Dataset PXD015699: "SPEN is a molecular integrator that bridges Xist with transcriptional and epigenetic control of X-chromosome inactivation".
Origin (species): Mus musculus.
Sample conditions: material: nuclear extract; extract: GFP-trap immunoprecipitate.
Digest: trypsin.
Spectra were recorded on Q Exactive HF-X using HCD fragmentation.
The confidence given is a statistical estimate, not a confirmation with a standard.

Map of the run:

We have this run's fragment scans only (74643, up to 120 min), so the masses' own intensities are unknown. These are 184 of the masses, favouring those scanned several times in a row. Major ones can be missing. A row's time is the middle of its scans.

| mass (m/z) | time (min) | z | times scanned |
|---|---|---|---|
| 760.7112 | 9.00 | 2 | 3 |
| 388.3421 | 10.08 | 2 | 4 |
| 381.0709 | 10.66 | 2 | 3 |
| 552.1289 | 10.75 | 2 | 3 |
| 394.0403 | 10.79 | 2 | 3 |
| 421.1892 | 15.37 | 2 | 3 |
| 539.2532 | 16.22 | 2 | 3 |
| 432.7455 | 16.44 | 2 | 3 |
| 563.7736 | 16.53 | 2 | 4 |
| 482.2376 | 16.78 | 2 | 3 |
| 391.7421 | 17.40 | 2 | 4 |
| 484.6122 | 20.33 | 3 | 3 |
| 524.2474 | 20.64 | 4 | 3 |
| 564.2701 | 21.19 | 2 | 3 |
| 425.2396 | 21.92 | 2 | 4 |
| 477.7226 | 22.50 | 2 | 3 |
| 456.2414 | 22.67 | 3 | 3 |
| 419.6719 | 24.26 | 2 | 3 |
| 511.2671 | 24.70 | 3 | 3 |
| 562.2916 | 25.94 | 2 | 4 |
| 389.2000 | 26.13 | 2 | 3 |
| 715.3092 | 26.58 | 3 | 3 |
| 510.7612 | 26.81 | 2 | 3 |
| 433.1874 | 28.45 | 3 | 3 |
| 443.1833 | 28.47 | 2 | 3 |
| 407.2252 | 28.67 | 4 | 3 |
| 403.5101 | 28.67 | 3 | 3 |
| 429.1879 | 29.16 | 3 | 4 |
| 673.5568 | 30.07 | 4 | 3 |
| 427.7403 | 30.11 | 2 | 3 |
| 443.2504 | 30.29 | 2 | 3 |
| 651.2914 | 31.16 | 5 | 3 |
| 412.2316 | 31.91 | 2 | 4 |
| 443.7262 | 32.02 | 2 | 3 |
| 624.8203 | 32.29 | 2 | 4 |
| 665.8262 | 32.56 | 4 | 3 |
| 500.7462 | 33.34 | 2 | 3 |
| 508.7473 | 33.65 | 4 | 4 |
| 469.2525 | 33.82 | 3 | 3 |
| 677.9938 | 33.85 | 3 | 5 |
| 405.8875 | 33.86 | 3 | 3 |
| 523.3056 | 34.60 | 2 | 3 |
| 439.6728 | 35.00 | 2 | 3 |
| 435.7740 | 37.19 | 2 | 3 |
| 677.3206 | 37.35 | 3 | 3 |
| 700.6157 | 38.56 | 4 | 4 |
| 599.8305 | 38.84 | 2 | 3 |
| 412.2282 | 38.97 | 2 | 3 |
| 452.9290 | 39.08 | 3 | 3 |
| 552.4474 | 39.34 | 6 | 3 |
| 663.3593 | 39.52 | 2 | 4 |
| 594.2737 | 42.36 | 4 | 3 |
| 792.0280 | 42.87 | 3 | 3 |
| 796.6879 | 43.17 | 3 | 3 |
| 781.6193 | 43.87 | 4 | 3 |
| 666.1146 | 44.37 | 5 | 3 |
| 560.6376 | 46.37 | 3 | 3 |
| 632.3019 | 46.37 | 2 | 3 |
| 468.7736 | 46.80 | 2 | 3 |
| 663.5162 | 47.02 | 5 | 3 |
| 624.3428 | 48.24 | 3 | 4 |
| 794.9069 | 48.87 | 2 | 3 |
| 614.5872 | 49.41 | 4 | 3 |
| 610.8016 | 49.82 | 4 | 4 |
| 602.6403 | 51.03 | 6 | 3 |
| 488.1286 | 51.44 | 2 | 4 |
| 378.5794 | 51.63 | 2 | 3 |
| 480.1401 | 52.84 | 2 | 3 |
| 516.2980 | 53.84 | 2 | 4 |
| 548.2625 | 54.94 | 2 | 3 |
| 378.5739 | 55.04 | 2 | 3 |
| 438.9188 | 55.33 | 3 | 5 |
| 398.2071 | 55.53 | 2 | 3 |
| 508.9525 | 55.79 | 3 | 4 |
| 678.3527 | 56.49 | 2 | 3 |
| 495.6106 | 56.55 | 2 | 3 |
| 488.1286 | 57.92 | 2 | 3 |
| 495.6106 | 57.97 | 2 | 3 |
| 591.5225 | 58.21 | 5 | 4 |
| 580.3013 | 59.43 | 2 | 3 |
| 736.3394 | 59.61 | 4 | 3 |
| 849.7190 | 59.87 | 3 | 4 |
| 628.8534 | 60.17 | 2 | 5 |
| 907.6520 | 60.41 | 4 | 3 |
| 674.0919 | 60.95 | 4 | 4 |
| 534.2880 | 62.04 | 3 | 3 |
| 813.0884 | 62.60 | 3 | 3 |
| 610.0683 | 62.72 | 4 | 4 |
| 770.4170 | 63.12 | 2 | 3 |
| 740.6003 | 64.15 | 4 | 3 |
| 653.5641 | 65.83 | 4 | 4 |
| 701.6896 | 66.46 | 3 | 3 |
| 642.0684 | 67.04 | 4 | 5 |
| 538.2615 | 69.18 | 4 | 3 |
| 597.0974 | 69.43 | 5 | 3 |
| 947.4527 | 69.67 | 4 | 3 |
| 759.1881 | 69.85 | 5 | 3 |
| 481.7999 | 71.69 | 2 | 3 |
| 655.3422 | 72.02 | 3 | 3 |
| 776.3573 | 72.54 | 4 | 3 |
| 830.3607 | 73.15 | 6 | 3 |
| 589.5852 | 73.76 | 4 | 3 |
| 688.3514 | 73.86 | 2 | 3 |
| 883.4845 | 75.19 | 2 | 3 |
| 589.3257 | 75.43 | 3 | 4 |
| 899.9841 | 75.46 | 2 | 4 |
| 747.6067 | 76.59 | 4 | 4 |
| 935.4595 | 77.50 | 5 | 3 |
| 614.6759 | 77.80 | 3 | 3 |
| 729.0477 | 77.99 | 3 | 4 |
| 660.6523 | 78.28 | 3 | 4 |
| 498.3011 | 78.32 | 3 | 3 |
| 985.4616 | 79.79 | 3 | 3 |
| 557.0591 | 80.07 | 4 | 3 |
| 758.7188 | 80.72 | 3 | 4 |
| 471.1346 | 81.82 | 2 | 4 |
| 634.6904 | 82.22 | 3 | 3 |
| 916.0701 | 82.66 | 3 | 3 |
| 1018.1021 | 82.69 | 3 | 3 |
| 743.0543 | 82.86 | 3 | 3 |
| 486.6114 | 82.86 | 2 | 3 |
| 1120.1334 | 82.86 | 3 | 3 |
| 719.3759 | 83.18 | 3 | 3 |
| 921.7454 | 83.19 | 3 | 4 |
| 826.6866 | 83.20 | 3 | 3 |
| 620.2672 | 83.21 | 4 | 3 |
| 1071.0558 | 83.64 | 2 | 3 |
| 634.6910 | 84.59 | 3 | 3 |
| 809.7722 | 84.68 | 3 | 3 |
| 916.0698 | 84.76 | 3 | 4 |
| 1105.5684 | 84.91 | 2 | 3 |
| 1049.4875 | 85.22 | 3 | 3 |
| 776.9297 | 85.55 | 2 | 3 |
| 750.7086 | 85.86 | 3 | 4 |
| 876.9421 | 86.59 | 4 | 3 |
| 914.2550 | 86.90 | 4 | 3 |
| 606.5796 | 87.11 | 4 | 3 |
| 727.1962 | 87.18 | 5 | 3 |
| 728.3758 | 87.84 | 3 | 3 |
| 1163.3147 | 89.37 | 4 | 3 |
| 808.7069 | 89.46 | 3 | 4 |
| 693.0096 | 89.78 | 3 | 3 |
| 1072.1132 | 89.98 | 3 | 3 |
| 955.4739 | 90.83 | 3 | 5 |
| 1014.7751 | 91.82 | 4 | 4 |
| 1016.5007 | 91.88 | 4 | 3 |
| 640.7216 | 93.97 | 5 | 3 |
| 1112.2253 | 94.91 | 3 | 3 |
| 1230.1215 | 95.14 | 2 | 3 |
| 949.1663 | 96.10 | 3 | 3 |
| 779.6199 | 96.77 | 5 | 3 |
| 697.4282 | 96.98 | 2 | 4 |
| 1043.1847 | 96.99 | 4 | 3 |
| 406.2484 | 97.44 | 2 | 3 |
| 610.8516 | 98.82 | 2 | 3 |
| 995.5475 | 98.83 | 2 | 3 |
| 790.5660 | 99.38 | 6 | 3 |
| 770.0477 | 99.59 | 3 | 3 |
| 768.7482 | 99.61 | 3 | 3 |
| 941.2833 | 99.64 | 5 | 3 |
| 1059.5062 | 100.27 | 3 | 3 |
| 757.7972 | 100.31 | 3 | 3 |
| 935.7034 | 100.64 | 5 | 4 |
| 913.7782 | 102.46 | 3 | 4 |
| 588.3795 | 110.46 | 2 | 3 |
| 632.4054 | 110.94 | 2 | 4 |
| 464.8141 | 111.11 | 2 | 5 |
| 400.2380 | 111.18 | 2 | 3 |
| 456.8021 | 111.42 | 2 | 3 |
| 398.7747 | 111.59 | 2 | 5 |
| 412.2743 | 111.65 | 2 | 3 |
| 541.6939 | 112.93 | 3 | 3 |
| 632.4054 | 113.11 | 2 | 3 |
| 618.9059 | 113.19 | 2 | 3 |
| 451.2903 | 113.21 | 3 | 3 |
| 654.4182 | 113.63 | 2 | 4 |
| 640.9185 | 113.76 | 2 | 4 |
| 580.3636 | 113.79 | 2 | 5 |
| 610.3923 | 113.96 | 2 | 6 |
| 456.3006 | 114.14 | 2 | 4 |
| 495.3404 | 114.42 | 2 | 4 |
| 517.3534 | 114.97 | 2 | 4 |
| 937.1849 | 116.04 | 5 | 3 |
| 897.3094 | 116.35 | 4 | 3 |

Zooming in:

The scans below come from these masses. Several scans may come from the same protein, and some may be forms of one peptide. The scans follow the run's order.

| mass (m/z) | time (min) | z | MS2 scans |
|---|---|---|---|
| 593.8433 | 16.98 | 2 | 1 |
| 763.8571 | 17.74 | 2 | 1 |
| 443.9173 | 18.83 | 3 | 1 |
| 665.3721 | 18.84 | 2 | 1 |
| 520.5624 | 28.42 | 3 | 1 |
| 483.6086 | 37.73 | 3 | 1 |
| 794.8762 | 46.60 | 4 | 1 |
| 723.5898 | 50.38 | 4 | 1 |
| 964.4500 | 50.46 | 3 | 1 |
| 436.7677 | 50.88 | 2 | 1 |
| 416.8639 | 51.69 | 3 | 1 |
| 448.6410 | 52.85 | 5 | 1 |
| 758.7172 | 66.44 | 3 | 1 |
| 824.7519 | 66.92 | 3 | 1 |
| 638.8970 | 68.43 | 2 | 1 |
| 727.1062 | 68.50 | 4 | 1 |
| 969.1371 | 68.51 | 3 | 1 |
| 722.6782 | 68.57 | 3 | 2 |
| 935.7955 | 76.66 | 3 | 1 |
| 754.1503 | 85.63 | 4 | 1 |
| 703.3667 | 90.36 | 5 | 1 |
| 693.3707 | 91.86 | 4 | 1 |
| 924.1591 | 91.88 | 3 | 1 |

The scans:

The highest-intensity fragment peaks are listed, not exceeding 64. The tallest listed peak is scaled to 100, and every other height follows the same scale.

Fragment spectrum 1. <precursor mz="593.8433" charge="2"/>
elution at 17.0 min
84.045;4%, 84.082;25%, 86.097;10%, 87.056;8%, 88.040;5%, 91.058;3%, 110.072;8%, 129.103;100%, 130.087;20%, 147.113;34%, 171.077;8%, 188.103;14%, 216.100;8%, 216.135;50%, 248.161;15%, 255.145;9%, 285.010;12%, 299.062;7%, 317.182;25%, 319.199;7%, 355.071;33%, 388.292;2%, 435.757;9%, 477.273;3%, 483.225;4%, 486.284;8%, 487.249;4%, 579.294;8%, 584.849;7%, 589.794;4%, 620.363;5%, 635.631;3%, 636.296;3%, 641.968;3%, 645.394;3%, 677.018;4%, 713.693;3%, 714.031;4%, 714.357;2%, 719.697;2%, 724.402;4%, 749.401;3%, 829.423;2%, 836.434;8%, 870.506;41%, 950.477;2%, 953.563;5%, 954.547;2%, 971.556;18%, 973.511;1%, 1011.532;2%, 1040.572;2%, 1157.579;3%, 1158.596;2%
Assigned peaks: immonium E-H2O = 84.045 | immonium K-NH3 = 84.082 | immonium L/I = 86.097 | y1-H2O = 129.103 | y1-NH3 = 130.087 | y1 = 147.113 | b2 = 216.135 | b3 = 317.182 | y3 = 388.292 | y8(2+) = 435.757 | y9-H2O(2+) = 477.273 | internal PQEGA = 483.225 | y9(2+) = 486.284 | y6 = 645.394 | y8 = 870.506 | y9 = 971.556 | b10 = 1040.572
Best candidate: SKTPQEGALKK
Probability: 99%
Protein: Myb/SANT-like DNA-binding domain-containing protein 3 (Msantd3, Q9CR78)
Likely also present: NTEKDKGEQGKPSHSETSLATK, 4+, precursor 593.80. Ions: b2 = 216.100 | y2 = 248.161 | y3 = 319.199 | y6 = 620.363 | y7 = 749.401 | y8 = 836.434 | y11 = 1157.579

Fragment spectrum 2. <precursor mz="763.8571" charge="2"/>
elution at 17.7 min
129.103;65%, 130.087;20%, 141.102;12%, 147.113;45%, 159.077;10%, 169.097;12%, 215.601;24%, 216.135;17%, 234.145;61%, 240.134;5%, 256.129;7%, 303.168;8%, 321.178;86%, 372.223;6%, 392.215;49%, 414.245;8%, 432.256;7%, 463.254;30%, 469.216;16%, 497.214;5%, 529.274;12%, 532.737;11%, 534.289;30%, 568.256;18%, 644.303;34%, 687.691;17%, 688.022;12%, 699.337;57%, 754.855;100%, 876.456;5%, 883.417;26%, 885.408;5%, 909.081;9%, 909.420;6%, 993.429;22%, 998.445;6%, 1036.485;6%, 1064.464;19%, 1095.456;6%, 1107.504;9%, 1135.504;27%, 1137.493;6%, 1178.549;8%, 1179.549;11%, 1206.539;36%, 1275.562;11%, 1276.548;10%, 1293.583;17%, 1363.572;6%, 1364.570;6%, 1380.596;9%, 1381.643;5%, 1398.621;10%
Assigned peaks: y1-H2O = 129.103 | y1-NH3 = 130.087 | y1 = 147.113 | internal AS = 159.077 | y2-H2O = 216.135 | y2 = 234.145 | b2-H2O = 240.134 | y3-H2O = 303.168 | y3 = 321.178 | y4 = 392.215 | b3 = 414.245 | y5 = 463.254 | b8(2+) = 497.214 | b4 = 529.274 | b9(2+) = 532.737 | y6 = 534.289 | b10(2+) = 568.256 | b5 = 644.303 | y13(2+) = 699.337 | parent-H2O(2+) = 754.855 | y9 = 883.417 | b8 = 993.429 | y10 = 998.445 | b9 = 1064.464 | y11-H2O = 1095.456 | a10 = 1107.504 | b10 = 1135.504 | a11 = 1178.549 | a11+i = 1179.549 | b11 = 1206.539 | b12-H2O = 1275.562 | b12-NH3 = 1276.548 | b12 = 1293.583 | b13-NH3 = 1363.572 | b13-NH3+i = 1364.570 | b13 = 1380.596
Best candidate: EKRDDGYEAAASSK
Probability: 99%
Protein: U4/U6.U5 tri-snRNP-associated protein 1 (Sart1, Q9Z315)

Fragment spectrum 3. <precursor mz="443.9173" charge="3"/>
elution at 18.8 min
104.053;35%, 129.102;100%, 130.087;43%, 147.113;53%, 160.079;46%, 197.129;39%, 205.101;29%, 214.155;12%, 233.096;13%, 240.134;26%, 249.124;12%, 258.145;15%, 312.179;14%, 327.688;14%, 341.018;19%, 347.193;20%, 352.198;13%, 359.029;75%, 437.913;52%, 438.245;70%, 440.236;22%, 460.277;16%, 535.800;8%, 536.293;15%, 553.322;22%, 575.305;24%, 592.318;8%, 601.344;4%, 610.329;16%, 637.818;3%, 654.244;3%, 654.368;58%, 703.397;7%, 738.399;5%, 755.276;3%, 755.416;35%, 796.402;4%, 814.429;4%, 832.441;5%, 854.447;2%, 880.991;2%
Assigned peaks: y1-H2O = 129.102 | y1-NH3 = 130.087 | y1 = 147.113 | a2 = 214.155 | y2-H2O = 258.145 | y3 = 347.193 | y6(2+) = 352.198 | parent-H2O(3+) = 437.913 | parent-NH3(3+) = 438.245 | y4 = 460.277 | y9-H2O(2+) = 535.800 | y9-NH3(2+) = 536.293 | y5 = 575.305 | b10(2+) = 592.318 | y10(2+) = 601.344 | y6 = 703.397 | y7-H2O = 814.429 | y7 = 832.441
Best candidate: QLQKEKDLAEK
Probability: 99%
Protein: U4/U6.U5 tri-snRNP-associated protein 1 (Sart1, Q9Z315)

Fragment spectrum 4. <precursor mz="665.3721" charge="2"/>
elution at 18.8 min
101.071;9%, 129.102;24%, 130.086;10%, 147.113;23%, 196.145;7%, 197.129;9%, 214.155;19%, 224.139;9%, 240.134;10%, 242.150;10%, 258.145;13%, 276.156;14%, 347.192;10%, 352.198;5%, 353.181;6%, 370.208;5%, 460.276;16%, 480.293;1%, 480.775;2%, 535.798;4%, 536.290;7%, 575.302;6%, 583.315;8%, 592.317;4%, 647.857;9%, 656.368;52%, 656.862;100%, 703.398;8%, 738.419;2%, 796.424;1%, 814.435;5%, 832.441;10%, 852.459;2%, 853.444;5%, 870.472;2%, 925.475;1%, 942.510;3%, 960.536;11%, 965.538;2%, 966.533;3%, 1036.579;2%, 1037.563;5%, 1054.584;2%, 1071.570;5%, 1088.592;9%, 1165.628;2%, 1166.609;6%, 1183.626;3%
The same neutral mass as scan 3, in a different charge state and at about the same time. The peaks in common include scan 3's b10(2+), y1, y3, y4, y5, y6 and y7.
Assigned peaks: a1 = 101.071 | y1-H2O = 129.102 | y1-NH3 = 130.086 | y1 = 147.113 | a2 = 214.155 | b2-H2O = 224.139 | b2 = 242.150 | y2-H2O = 258.145 | y2 = 276.156 | y3 = 347.192 | b3-NH3 = 353.181 | b3 = 370.208 | y4 = 460.276 | b4-H2O = 480.293 | y8(2+) = 480.775 | y9-H2O(2+) = 535.798 | y9-NH3(2+) = 536.290 | y5 = 575.302 | b10-H2O(2+) = 583.315 | b10(2+) = 592.317 | parent-H2O(2+) = 656.368 | parent-NH3(2+) = 656.862 | y6 = 703.398 | b6-NH3 = 738.419 | y7-H2O = 814.435 | y7 = 832.441 | b7-H2O = 852.459 | b7-NH3 = 853.444 | b7 = 870.472 | y8 = 960.536 | b8-H2O = 965.538 | b8-NH3 = 966.533 | b9-H2O = 1036.579 | b9-NH3 = 1037.563 | b9 = 1054.584 | y9-NH3 = 1071.570 | y9 = 1088.592 | b10-H2O = 1165.628 | b10-NH3 = 1166.609 | b10 = 1183.626
Best candidate: QLQKEKDLAEK
Probability: 99%
Protein: U4/U6.U5 tri-snRNP-associated protein 1 (Sart1, Q9Z315)

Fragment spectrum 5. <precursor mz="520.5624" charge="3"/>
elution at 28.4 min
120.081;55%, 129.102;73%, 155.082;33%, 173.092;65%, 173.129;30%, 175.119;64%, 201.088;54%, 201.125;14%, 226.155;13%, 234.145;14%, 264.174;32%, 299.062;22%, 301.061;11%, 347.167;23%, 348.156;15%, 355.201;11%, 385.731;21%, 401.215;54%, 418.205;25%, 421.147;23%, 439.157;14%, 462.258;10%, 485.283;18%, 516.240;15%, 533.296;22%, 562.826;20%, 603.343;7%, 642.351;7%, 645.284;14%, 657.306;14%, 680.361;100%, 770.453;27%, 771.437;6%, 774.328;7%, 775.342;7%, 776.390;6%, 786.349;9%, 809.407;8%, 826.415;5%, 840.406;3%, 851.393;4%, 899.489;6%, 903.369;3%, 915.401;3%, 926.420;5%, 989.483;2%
Assigned peaks: y1 = 175.119 | y3 = 401.215 | y4 = 516.240 | y5 = 645.284 | b5 = 657.306 | y6 = 774.328 | b6 = 786.349 | y7 = 903.369 | b7 = 915.401
Best candidate: QRGWEEEEDPER
Probability: 99%
Protein: U4/U6.U5 tri-snRNP-associated protein 1 (Sart1, Q9Z315)

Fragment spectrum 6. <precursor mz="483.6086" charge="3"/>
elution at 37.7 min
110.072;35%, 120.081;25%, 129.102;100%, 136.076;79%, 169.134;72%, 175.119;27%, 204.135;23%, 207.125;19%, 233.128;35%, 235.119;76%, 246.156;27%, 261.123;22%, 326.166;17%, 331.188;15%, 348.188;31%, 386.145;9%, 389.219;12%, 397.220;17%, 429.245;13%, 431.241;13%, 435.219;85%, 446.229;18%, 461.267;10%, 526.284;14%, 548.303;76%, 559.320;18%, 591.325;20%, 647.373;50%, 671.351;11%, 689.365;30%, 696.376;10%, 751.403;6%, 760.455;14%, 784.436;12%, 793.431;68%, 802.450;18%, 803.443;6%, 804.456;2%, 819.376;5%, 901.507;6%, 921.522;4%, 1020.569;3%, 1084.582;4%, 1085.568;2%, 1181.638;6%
Assigned peaks: y1-H2O = 129.102 | immonium Y = 136.076 | y2 = 204.135 | y4 = 348.188 | b4 = 429.245 | y5 = 435.219 | y6 = 548.303 | y7 = 647.373 | b6-H2O = 671.351 | b6 = 689.365 | y8 = 760.455 | b7-H2O = 784.436 | b7 = 802.450 | b8 = 901.507 | y10 = 1020.569
Best candidate: AQKTPYIVLSGSGK
Probability: 99%
Protein: U4/U6.U5 tri-snRNP-associated protein 1 (Sart1, Q9Z315)

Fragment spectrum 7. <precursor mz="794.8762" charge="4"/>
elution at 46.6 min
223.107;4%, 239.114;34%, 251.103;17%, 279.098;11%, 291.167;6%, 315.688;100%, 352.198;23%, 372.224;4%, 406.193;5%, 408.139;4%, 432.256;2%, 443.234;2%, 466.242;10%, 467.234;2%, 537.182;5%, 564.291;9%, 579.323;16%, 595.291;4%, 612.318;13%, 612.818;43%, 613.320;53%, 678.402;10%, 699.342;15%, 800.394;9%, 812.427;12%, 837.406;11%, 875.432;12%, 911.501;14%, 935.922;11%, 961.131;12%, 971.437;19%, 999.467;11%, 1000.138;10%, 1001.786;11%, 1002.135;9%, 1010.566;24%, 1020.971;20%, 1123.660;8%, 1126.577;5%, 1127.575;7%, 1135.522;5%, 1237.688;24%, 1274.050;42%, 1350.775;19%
Assigned peaks: a2 = 251.103 | b2 = 279.098 | y5(2+) = 315.688 | b3 = 408.139 | y3-NH3 = 443.234 | b4 = 537.182 | y11(2+) = 595.291
Best candidate: YDEELEGERPHSFRLEQGGMADGLRER
Probability: 60%
Protein: U4/U6.U5 tri-snRNP-associated protein 1 (Sart1, Q9Z315), if the peptide is right

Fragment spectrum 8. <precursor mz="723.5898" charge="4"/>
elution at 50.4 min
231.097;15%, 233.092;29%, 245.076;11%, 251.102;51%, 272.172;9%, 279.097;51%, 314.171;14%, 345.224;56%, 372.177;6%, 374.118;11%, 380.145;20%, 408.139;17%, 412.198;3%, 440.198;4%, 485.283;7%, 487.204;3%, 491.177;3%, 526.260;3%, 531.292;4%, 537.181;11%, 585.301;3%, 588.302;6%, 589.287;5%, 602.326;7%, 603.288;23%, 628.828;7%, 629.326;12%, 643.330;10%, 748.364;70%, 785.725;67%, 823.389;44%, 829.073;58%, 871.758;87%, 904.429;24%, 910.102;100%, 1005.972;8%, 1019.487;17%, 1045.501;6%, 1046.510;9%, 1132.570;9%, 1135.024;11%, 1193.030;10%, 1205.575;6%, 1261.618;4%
Assigned peaks: internal DE = 245.076 | a2 = 251.102 | b2 = 279.097 | y3 = 345.224 | internal EEL = 372.177 | internal DEE = 374.118 | a3 = 380.145 | b3 = 408.139 | internal DEEL = 487.204 | y5 = 531.292 | b4 = 537.181 | y21(3+) = 785.725 | y23(3+) = 871.758 | y9 = 904.429 | y24(3+) = 910.102
Best candidate: YDEELEGERPHSFRLEQGGMADGLR
Probability: 90%
Protein: U4/U6.U5 tri-snRNP-associated protein 1 (Sart1, Q9Z315)

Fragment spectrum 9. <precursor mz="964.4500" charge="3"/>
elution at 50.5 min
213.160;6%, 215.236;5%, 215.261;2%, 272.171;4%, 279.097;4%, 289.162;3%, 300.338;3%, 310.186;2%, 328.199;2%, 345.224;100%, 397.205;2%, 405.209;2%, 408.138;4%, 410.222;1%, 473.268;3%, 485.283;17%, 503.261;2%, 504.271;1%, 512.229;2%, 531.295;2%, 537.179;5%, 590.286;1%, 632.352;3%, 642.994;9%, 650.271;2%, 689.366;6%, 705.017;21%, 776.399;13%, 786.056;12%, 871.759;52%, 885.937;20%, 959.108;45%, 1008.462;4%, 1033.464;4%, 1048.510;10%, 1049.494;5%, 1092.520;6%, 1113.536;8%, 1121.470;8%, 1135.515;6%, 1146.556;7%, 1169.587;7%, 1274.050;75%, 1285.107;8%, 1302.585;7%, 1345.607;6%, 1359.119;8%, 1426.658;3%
Same neutral mass as scan 8, at another charge and at about the same time. The peaks in common include scan 8's b2, b3, b4, y3 and y5.
Assigned peaks: b2 = 279.097 | y3-NH3 = 328.199 | y3 = 345.224 | b3 = 408.138 | y5 = 531.295 | b4 = 537.179 | b5 = 650.271 | y16(2+) = 885.937 | y10 = 1033.464 | y19-NH3(2+) = 1048.510 | b17-H2O(2+) = 1049.494 | b9 = 1121.470 | y11 = 1146.556 | y21-NH3(2+) = 1169.587 | b22(2+) = 1274.050 | b23(2+) = 1302.585 | b24(2+) = 1359.119
Best candidate: YDEELEGERPHSFRLEQGGMADGLR
Probability: 90%
Protein: U4/U6.U5 tri-snRNP-associated protein 1 (Sart1, Q9Z315)

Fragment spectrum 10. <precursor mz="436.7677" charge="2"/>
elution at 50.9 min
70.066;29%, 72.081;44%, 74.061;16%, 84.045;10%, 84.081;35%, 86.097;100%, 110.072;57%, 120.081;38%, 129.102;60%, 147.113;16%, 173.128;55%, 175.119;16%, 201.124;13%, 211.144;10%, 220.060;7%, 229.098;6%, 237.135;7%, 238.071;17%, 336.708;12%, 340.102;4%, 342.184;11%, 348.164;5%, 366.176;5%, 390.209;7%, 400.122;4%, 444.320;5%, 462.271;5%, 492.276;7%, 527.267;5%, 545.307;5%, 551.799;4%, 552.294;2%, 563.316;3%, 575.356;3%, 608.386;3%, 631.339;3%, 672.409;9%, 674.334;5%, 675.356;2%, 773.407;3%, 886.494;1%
Assigned peaks: immonium P = 70.066 | immonium V = 72.081 | a1 = 74.061 | immonium K-NH3 = 84.081 | immonium L/I = 86.097 | y1-H2O = 129.102 | y1 = 147.113 | a2 = 173.128 | b2 = 201.124 | internal PM = 229.098 | y6(2+) = 336.708 | internal PML = 342.184 | y4 = 444.320 | y5 = 575.356 | y6 = 672.409
Best candidate: TVPMLLAK
Probability: 65%
Protein: Intermembrane lipid transfer protein VPS13A (Vps13a, Q5H8C4), if the peptide is right

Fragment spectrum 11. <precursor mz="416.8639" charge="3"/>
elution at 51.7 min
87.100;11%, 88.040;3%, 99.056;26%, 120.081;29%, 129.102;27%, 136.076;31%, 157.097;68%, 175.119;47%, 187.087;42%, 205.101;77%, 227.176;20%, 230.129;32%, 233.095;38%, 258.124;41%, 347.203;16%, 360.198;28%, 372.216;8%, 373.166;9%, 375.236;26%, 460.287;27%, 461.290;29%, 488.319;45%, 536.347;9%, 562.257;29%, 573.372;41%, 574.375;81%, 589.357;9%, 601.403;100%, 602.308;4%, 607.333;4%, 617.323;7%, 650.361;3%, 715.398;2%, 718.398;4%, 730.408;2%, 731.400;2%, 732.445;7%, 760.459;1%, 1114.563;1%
Assigned peaks: immonium D = 88.040 | y1 = 175.119 | y3 = 360.198 | b2 = 373.166 | y5 = 562.257
Best candidate: WWNSLSDGQR
Probability: 90%
Protein: Presenilin-associated rhomboid-like protein, mitochondrial (Parl, Q5XJY4)

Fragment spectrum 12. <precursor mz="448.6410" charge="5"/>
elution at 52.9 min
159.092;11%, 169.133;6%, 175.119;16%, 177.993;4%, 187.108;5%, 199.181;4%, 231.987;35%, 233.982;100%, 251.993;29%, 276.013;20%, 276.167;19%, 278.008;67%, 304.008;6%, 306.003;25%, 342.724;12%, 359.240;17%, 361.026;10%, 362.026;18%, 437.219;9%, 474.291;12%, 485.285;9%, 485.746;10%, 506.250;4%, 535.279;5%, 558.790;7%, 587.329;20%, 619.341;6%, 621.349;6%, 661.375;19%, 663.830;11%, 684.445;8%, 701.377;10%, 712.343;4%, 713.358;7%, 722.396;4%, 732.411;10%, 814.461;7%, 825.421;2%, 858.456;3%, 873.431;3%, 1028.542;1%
Assigned peaks: y1 = 175.119 | y3 = 359.240 | b8(2+) = 437.219 | b9(2+) = 485.746 | b10(2+) = 535.279 | y5 = 587.329 | b13(2+) = 663.830 | y6 = 701.377 | b14(2+) = 713.358 | y7 = 814.461 | b8 = 873.431
Best candidate: KEAGTKEEPVAADVINPMALR
Probability: 99%
Protein: U4/U6.U5 tri-snRNP-associated protein 1 (Sart1, Q9Z315)

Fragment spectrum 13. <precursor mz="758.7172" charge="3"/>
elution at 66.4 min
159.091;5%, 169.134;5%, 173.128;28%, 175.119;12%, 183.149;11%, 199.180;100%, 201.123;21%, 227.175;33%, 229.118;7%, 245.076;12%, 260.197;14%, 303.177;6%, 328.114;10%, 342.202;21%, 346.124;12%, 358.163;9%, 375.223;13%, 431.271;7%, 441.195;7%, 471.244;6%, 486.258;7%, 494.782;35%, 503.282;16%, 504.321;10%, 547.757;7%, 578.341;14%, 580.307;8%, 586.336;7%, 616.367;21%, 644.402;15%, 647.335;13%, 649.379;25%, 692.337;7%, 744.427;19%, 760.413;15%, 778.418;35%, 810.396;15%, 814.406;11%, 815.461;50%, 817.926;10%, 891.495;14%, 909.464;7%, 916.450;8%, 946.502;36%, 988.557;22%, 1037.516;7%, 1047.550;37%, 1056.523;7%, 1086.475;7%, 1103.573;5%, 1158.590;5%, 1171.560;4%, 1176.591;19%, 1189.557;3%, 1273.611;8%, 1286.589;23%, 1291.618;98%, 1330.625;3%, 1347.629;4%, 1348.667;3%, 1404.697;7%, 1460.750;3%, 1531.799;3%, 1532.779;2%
Assigned peaks: a2 = 173.128 | y1 = 175.119 | b2 = 201.123 | y2 = 303.177 | internal DDP = 328.114 | internal LED = 358.163 | y3 = 431.271 | internal DDPL = 441.195 | y8(2+) = 494.782 | y4 = 578.341 | b5 = 580.307 | y5 = 649.379 | y6-H2O = 760.413 | y6 = 778.418 | b7 = 814.406 | y7 = 891.495 | y15(2+) = 916.450 | y8 = 988.557 | y17(2+) = 1037.516 | b9 = 1056.523 | y9 = 1103.573 | b10 = 1171.560 | b11 = 1286.589 | y11-NH3 = 1330.625 | y12 = 1460.750
Best candidate: TVLEHYALEDDPLEAFKQR
Probability: 99%
Protein: Mitochondrial import inner membrane translocase subunit TIM50 (Timm50, Q9D880)
Likely also present: IIDETMAQLQDLK, 2+, precursor 759.40. Ions: b2 = 227.175 | y2 = 260.197 | b3 = 342.202 | y3 = 375.223 | b4 = 471.244 | y4 = 503.282 | y5 = 616.367 | y6 = 744.427 | y7 = 815.461 | y8 = 946.502 | y9 = 1047.550 | y10 = 1176.591 | y11 = 1291.618 | y12 = 1404.697

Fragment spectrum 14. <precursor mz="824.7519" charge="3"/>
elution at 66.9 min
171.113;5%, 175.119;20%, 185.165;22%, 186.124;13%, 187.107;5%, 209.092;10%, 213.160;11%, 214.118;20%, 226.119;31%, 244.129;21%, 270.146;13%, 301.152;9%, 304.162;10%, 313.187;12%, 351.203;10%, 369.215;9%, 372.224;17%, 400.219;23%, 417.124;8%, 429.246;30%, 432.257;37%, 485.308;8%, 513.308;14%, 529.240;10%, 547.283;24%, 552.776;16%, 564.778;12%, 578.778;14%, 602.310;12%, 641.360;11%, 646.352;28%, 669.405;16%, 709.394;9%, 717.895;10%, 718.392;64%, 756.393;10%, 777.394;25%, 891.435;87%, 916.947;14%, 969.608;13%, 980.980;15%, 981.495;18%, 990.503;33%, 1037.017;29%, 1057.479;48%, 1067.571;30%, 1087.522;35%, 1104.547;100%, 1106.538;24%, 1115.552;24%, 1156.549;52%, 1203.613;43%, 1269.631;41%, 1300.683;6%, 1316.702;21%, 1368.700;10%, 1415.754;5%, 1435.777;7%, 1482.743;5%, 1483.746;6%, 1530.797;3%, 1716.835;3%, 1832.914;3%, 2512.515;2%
Assigned peaks: y1 = 175.119 | internal VL-CO = 185.165 | internal KG = 186.124 | internal VL = 213.160 | internal VN = 214.118 | b2-H2O = 226.119 | b2 = 244.129 | b3 = 301.152 | y2 = 304.162 | internal VNV = 313.187 | a4 = 372.224 | b4 = 400.219 | internal DGED = 417.124 | y3 = 432.257 | a5 = 485.308 | b5 = 513.308 | b10(2+) = 529.240 | y4 = 547.283 | y9(2+) = 552.776 | b11(2+) = 578.778 | y10(2+) = 602.310 | b6 = 641.360 | y5 = 646.352 | b7 = 756.393 | y6 = 777.394 | y7 = 891.435 | y8 = 990.503 | y18(2+) = 1037.017 | b10 = 1057.479 | y9-NH3 = 1087.522 | y9 = 1104.547 | b11 = 1156.549 | y10 = 1203.613 | b12 = 1269.631 | y11 = 1316.702 | b13 = 1368.700 | b14 = 1482.743 | b14+i = 1483.746 | y13 = 1530.797
Best candidate: DKGVLQDGEDVLVNVNMVDKER
Probability: 99%
Protein: U4/U6.U5 tri-snRNP-associated protein 1 (Sart1, Q9Z315)

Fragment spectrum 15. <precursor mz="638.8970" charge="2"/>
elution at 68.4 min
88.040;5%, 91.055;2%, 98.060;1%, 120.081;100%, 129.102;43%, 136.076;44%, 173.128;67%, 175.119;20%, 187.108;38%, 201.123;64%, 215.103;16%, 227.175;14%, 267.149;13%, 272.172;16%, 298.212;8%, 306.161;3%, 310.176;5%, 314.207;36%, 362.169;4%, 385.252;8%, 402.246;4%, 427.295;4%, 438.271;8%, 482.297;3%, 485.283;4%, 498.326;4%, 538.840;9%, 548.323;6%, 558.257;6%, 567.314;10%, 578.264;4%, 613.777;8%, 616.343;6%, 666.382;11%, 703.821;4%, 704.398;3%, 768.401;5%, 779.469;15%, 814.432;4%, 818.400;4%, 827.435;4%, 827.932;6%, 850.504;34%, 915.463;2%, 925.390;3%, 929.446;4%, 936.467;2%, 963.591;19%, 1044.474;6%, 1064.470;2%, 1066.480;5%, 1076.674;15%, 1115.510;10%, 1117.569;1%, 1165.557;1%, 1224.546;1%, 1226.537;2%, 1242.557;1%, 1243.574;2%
Assigned peaks: y1-H2O = 129.102 | immonium Y = 136.076 | a2 = 173.128 | b2 = 201.123 | internal IL = 227.175 | internal LLA = 298.212 | y2 = 310.176 | b3 = 314.207 | b4 = 427.295 | y3 = 438.271 | y8(2+) = 482.297 | b5 = 498.326 | y9(2+) = 538.840 | y4 = 567.314 | y5 = 666.382 | y6 = 779.469 | y7 = 850.504 | y8 = 963.591 | y9 = 1076.674
Best candidate: SILLALVEKYK
Probability: 99%
Protein: Myb/SANT-like DNA-binding domain-containing protein 3 (Msantd3, Q9CR78)
Likely also present: DVFFYQADDEHYIPR, 3+, precursor 638.96. Ions: y1 = 175.119 | b2 = 215.103 | y2 = 272.172 | b3 = 362.169 | y4 = 548.323 | y7 = 929.446 | y8 = 1044.474 | y9 = 1115.510 | y10 = 1243.574

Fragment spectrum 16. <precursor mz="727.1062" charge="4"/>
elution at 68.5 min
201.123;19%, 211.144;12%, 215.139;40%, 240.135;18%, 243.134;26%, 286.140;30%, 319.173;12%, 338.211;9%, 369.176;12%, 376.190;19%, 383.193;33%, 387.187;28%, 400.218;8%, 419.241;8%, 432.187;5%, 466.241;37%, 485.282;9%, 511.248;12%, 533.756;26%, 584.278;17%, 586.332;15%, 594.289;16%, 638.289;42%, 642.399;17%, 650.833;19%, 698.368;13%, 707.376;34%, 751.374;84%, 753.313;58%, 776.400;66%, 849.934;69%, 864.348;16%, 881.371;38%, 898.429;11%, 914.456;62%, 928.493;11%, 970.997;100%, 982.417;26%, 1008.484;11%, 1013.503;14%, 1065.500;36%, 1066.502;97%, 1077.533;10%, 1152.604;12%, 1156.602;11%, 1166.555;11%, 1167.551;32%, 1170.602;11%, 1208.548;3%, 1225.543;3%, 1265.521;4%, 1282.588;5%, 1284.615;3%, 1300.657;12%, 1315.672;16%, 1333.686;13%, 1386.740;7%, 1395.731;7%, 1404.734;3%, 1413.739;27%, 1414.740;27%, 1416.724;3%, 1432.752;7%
Assigned peaks: b2-H2O = 240.135 | internal LGD = 286.140 | y3 = 319.173 | b3-H2O = 369.176 | internal PLGD = 383.193 | b3 = 387.187 | y8-H2O(2+) = 432.187 | y4 = 466.241 | internal PLGDQ = 511.248 | b10(2+) = 594.289 | y6 = 638.289 | b11(2+) = 650.833 | b12-H2O(2+) = 698.368 | b12(2+) = 707.376 | y7 = 753.313 | y8-NH3 = 864.348 | y8 = 881.371 | y9 = 982.417 | b11 = 1300.657 | b12-H2O = 1395.731 | b12 = 1413.739 | b12+i = 1414.740
Best candidate: EKEVIMRADDLLPLGDQTQDGDFGSR
Probability: 90%
Protein: U4/U6.U5 tri-snRNP-associated protein 1 (Sart1, Q9Z315)

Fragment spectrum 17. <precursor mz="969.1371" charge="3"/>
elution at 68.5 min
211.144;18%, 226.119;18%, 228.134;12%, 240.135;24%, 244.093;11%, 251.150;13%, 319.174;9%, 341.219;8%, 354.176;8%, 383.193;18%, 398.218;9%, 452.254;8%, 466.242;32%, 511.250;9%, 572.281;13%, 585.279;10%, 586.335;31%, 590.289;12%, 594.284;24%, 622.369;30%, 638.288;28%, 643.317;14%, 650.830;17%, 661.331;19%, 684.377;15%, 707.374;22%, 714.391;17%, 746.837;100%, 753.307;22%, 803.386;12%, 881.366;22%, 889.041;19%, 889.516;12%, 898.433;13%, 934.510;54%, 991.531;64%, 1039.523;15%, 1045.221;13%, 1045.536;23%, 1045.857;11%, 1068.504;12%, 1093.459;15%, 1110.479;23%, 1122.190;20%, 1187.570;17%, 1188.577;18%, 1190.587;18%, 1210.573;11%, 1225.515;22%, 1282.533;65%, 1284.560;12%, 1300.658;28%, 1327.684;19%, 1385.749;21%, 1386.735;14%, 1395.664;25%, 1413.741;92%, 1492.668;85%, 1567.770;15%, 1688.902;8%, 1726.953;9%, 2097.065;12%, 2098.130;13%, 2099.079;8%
Same neutral mass as scan 16, at another charge and at about the same time. Shared peaks include that scan's b11(2+), b12, b12(2+), y3, y4, y6, y7 and y8.
Assigned peaks: internal LP = 211.144 | b2-H2O = 240.135 | internal DQ = 244.093 | y3 = 319.174 | internal PLGD = 383.193 | y4 = 466.242 | internal PLGDQ = 511.250 | b10-H2O(2+) = 585.279 | b10(2+) = 594.284 | y6 = 638.288 | b11(2+) = 650.830 | b12(2+) = 707.374 | y14(2+) = 746.837 | y7 = 753.307 | y15(2+) = 803.386 | y8 = 881.366 | y10-NH3 = 1093.459 | y10 = 1110.479 | b10 = 1187.570 | b10+i = 1188.577 | y22(2+) = 1210.573 | y11 = 1225.515 | y12 = 1282.533 | b11 = 1300.658 | a12 = 1385.749 | b12 = 1413.741 | y14 = 1492.668
Best candidate: EKEVIMRADDLLPLGDQTQDGDFGSR
Probability: 90%
Protein: U4/U6.U5 tri-snRNP-associated protein 1 (Sart1, Q9Z315)
Likely also present: AGFQSVAPSGGAGASGGAGVAAALGPGGTPGPPVR, 3+, precursor 968.50. Ions: y6 = 622.369 | b7 = 661.331 | y10 = 934.510 | y11 = 991.531

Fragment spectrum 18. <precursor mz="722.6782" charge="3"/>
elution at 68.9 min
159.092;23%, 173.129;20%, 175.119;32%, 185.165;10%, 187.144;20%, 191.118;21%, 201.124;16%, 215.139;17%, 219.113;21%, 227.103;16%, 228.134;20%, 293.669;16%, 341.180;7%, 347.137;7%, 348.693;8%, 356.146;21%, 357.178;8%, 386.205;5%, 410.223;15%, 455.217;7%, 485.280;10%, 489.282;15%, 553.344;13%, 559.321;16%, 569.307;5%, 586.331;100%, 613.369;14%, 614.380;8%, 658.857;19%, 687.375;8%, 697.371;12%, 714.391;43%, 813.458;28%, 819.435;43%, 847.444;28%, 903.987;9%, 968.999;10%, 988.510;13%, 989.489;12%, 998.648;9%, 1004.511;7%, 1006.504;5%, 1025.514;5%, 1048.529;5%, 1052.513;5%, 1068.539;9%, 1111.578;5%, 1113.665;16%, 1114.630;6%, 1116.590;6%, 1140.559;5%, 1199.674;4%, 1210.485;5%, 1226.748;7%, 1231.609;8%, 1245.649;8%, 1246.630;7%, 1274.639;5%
Assigned peaks: none made
Best candidate: unidentified

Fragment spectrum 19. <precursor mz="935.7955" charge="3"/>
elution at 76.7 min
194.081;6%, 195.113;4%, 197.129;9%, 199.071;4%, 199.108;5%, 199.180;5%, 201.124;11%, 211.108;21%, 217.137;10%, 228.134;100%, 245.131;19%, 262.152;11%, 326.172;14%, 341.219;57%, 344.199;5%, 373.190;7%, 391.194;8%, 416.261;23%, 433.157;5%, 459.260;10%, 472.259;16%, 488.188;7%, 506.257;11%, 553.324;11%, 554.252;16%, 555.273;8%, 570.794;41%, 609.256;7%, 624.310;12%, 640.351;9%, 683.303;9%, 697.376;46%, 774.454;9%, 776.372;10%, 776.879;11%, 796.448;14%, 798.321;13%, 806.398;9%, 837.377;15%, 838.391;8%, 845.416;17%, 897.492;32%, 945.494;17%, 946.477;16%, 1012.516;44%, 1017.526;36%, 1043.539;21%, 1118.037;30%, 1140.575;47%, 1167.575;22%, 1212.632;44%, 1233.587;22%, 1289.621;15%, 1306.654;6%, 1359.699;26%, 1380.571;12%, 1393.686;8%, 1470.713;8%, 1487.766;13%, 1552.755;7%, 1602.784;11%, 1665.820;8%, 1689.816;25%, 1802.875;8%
Assigned peaks: internal VT = 201.124 | b2-NH3 = 211.108 | internal LM-CO = 217.137 | b2 = 228.134 | internal LM = 245.131 | b3 = 341.219 | internal LMV = 344.199 | internal QLM = 373.190 | y4 = 416.261 | internal TDSE = 433.157 | b4 = 472.259 | y5 = 553.324 | y6 = 640.351 | y7 = 697.376 | y8 = 796.448 | y16(2+) = 845.416 | y9 = 897.492 | y10 = 1012.516 | y21(2+) = 1118.037 | y22(2+) = 1167.575 | y12 = 1212.632 | y24(2+) = 1289.621 | y13 = 1359.699 | y14-NH3 = 1470.713 | y14 = 1487.766 | y15 = 1602.784 | y16 = 1689.816 | y17 = 1802.875
Best candidate: VQLMVTDSELSDQFSIDTVGSHGAIR
Probability: 99%
Protein: Intermembrane lipid transfer protein VPS13A (Vps13a, Q5H8C4)

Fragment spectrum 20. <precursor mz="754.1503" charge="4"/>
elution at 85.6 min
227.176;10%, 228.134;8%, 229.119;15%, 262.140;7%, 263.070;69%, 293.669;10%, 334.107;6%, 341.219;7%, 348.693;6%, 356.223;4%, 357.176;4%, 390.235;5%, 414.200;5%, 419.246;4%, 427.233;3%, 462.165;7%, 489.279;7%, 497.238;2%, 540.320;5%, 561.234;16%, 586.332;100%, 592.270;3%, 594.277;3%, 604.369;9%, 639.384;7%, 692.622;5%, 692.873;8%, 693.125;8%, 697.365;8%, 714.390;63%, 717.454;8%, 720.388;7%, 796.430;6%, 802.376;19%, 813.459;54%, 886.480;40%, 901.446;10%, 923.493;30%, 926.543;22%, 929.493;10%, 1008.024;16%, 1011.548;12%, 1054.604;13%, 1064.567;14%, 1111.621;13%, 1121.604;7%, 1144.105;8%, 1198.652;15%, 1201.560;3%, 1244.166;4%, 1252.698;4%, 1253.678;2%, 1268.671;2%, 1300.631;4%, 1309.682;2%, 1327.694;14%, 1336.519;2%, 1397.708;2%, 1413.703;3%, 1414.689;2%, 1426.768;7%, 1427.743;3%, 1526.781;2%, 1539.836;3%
Assigned peaks: b2 = 229.119 | y2 = 262.140 | b3 = 357.176 | y3 = 390.235 | b4 = 414.200 | y5 = 604.369 | y6 = 717.454 | y24(3+) = 886.480 | y20(2+) = 1144.105 | y22(2+) = 1244.166
Best candidate: DLQGLTVEHAIDSFREGETVVLTLKDK
Probability: 90%
Protein: U4/U6.U5 tri-snRNP-associated protein 1 (Sart1, Q9Z315)

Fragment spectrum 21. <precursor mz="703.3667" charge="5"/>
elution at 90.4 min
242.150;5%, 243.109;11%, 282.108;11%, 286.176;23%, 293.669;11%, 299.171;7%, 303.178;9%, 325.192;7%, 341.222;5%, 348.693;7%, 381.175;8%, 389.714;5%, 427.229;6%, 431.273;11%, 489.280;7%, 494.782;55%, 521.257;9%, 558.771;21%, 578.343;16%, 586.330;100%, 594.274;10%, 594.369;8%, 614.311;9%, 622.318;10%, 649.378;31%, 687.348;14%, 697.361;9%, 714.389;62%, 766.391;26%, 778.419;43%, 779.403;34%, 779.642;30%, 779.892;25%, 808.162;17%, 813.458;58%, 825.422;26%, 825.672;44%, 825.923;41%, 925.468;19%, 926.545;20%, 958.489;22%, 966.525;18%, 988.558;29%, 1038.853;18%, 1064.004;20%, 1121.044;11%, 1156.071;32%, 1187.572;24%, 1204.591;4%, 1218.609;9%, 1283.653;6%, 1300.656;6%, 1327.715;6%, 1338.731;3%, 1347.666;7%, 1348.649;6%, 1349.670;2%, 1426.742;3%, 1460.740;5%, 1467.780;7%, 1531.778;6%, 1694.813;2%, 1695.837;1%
Relative to scan 13, the neutral mass is about 1238.67 Da heavier. The peaks in common include scan 13's y2, y3, y4, y5, y6, y8, y8(2+) and y12.
Assigned peaks: b3 = 286.176 | internal ALN = 299.171 | y2 = 303.178 | y5(2+) = 325.192 | y6(2+) = 389.714 | internal ALNQ = 427.229 | y3 = 431.273 | y8(2+) = 494.782 | y4 = 578.343 | y5 = 649.378 | y13(2+) = 766.391 | y6 = 778.419 | y8 = 988.558 | y26(3+) = 1038.853 | y10 = 1218.609 | y11 = 1347.666 | y12 = 1460.740 | y13 = 1531.778
Best candidate: TIALNQVEDVRTVLEHYALEDDPLEAFKQR
Probability: 90%
Protein: Mitochondrial import inner membrane translocase subunit TIM50 (Timm50, Q9D880)

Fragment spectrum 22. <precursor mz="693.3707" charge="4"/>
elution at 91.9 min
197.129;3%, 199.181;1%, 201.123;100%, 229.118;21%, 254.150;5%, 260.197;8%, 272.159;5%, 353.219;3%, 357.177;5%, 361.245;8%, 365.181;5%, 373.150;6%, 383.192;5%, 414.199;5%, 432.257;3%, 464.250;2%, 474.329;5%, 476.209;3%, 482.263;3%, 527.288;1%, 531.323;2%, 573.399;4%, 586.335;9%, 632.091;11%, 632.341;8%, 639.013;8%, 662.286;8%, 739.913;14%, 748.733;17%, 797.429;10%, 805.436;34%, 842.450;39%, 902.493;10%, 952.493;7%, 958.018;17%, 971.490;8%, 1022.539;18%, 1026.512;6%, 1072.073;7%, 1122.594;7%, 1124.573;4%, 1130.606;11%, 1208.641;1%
Compared with scan 20, the neutral mass is about 243.12 Da lighter. The peaks in common include that scan's b2, b3 and b4. Shifted by that mass, divided by the ion's charge: that scan's y5 to 361.245 (y3 here), y6 to 474.329 (y4 here), y20(2+) to 1022.539 (y18(2+) here), y22(2+) to 1122.594 (y20(2+) here), y24(3+) to 805.436 (y22(3+) here).
Assigned peaks: a2 = 201.123 | b2 = 229.118 | internal GLT-H2O = 254.150 | y2 = 260.197 | internal GLT = 272.159 | b3 = 357.177 | y3 = 361.245 | b4 = 414.199 | y4 = 474.329 | b5 = 527.288 | y5 = 573.399 | y17(3+) = 639.013 | y13(2+) = 739.913 | y20(3+) = 748.733 | y14(2+) = 797.429 | y22(3+) = 805.436 | y17(2+) = 958.018 | y18(2+) = 1022.539 | y19(2+) = 1072.073 | y20(2+) = 1122.594
Best candidate: DLQGLTVEHAIDSFREGETVVLTLK
Probability: 99%
Protein: U4/U6.U5 tri-snRNP-associated protein 1 (Sart1, Q9Z315)
Likely also present: AWDIEELVSLGR, 2+, precursor 694.37. Ions: b3 = 373.150 | y4 = 432.257 | y5 = 531.323 | y8 = 902.493 | y10 = 1130.606

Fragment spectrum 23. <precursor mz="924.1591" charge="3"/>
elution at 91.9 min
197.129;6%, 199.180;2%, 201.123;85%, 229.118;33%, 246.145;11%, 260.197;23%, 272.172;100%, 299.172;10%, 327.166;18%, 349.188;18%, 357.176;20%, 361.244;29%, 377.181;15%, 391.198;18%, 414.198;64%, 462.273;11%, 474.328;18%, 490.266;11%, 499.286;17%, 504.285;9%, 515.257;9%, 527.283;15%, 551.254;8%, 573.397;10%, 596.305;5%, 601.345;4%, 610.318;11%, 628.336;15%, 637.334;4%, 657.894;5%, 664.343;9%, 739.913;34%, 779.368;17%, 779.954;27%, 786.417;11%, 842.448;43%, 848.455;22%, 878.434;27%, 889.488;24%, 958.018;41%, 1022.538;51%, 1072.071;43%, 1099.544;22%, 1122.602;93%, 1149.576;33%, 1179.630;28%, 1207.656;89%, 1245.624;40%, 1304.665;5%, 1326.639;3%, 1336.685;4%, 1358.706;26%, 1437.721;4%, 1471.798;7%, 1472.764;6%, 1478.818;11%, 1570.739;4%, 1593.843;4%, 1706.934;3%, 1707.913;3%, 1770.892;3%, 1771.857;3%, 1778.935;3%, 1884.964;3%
Same neutral mass as scan 22, in a different charge state and at about the same time. The peaks in common include scan 22's y3, y4, y5, y13(2+), y17(2+), y18(2+), y19(2+) and y20(2+).
Assigned peaks: a2 = 201.123 | b2 = 229.118 | y2 = 260.197 | internal LQG = 299.172 | b3 = 357.176 | y3 = 361.244 | b4 = 414.198 | y4 = 474.328 | a5 = 499.286 | b5 = 527.283 | y5 = 573.397 | b6-H2O = 610.318 | b6 = 628.336 | y13(2+) = 739.913 | y16(2+) = 889.488 | y17(2+) = 958.018 | y18(2+) = 1022.538 | y19(2+) = 1072.071 | b20(2+) = 1099.544 | y20(2+) = 1122.602 | y22(2+) = 1207.656 | y13 = 1478.818 | y14 = 1593.843 | y15 = 1706.934
Best candidate: DLQGLTVEHAIDSFREGETVVLTLK
Probability: 99%
Protein: U4/U6.U5 tri-snRNP-associated protein 1 (Sart1, Q9Z315)

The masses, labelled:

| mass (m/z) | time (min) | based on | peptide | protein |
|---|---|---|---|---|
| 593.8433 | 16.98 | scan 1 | SKTPQEGALKK | Msantd3 |
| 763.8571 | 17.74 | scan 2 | EKRDDGYEAAASSK | Sart1 |
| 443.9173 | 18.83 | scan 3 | QLQKEKDLAEK | Sart1 |
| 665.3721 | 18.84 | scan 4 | QLQKEKDLAEK | Sart1 |
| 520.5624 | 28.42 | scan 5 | QRGWEEEEDPER | Sart1 |
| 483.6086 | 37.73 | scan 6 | AQKTPYIVLSGSGK | Sart1 |
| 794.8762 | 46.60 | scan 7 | YDEELEGERPHSFRLEQGGMADGLRER (uncertain) | Sart1, if the peptide is right |
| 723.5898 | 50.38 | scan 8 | YDEELEGERPHSFRLEQGGMADGLR | Sart1 |
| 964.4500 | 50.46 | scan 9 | YDEELEGERPHSFRLEQGGMADGLR | Sart1 |
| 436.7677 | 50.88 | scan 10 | TVPMLLAK (uncertain) | Vps13a, if the peptide is right |
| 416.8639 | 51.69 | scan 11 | WWNSLSDGQR | Parl |
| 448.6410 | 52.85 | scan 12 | KEAGTKEEPVAADVINPMALR | Sart1 |
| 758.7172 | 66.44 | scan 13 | TVLEHYALEDDPLEAFKQR | Timm50 |
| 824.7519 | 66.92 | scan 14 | DKGVLQDGEDVLVNVNMVDKER | Sart1 |
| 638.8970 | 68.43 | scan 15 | SILLALVEKYK | Msantd3 |
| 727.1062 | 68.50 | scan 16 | EKEVIMRADDLLPLGDQTQDGDFGSR | Sart1 |
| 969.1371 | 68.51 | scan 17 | EKEVIMRADDLLPLGDQTQDGDFGSR | Sart1 |
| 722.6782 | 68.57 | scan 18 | no label | - |
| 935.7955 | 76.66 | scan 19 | VQLMVTDSELSDQFSIDTVGSHGAIR | Vps13a |
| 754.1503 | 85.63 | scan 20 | DLQGLTVEHAIDSFREGETVVLTLKDK | Sart1 |
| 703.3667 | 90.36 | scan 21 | TIALNQVEDVRTVLEHYALEDDPLEAFKQR | Timm50 |
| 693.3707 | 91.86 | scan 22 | DLQGLTVEHAIDSFREGETVVLTLK | Sart1 |
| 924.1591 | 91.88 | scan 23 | DLQGLTVEHAIDSFREGETVVLTLK | Sart1 |

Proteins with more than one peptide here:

- Scans 1 and 15: 2 peptides of Myb/SANT-like DNA-binding domain-containing protein 3 (Msantd3, Q9CR78). These scans cover residues 19-29 and 185-195 of its 275 residues.
- Scans 2, 3, 4, 5, 6, 8, 9, 12, 14, 16, 17, 20, 22 and 23: 10 peptides of U4/U6.U5 tri-snRNP-associated protein 1 (Sart1, Q9Z315). These scans cover residues 96-109, 142-162, 209-219, 253-299, 337-361, 413-438, 542-553 and 784-797 of its 806 residues. Scan 7 may belong here too.
- Scans 13 and 21: 2 peptides of Mitochondrial import inner membrane translocase subunit TIM50 (Timm50, Q9D880). These scans cover residues 285-314 of its 353 residues.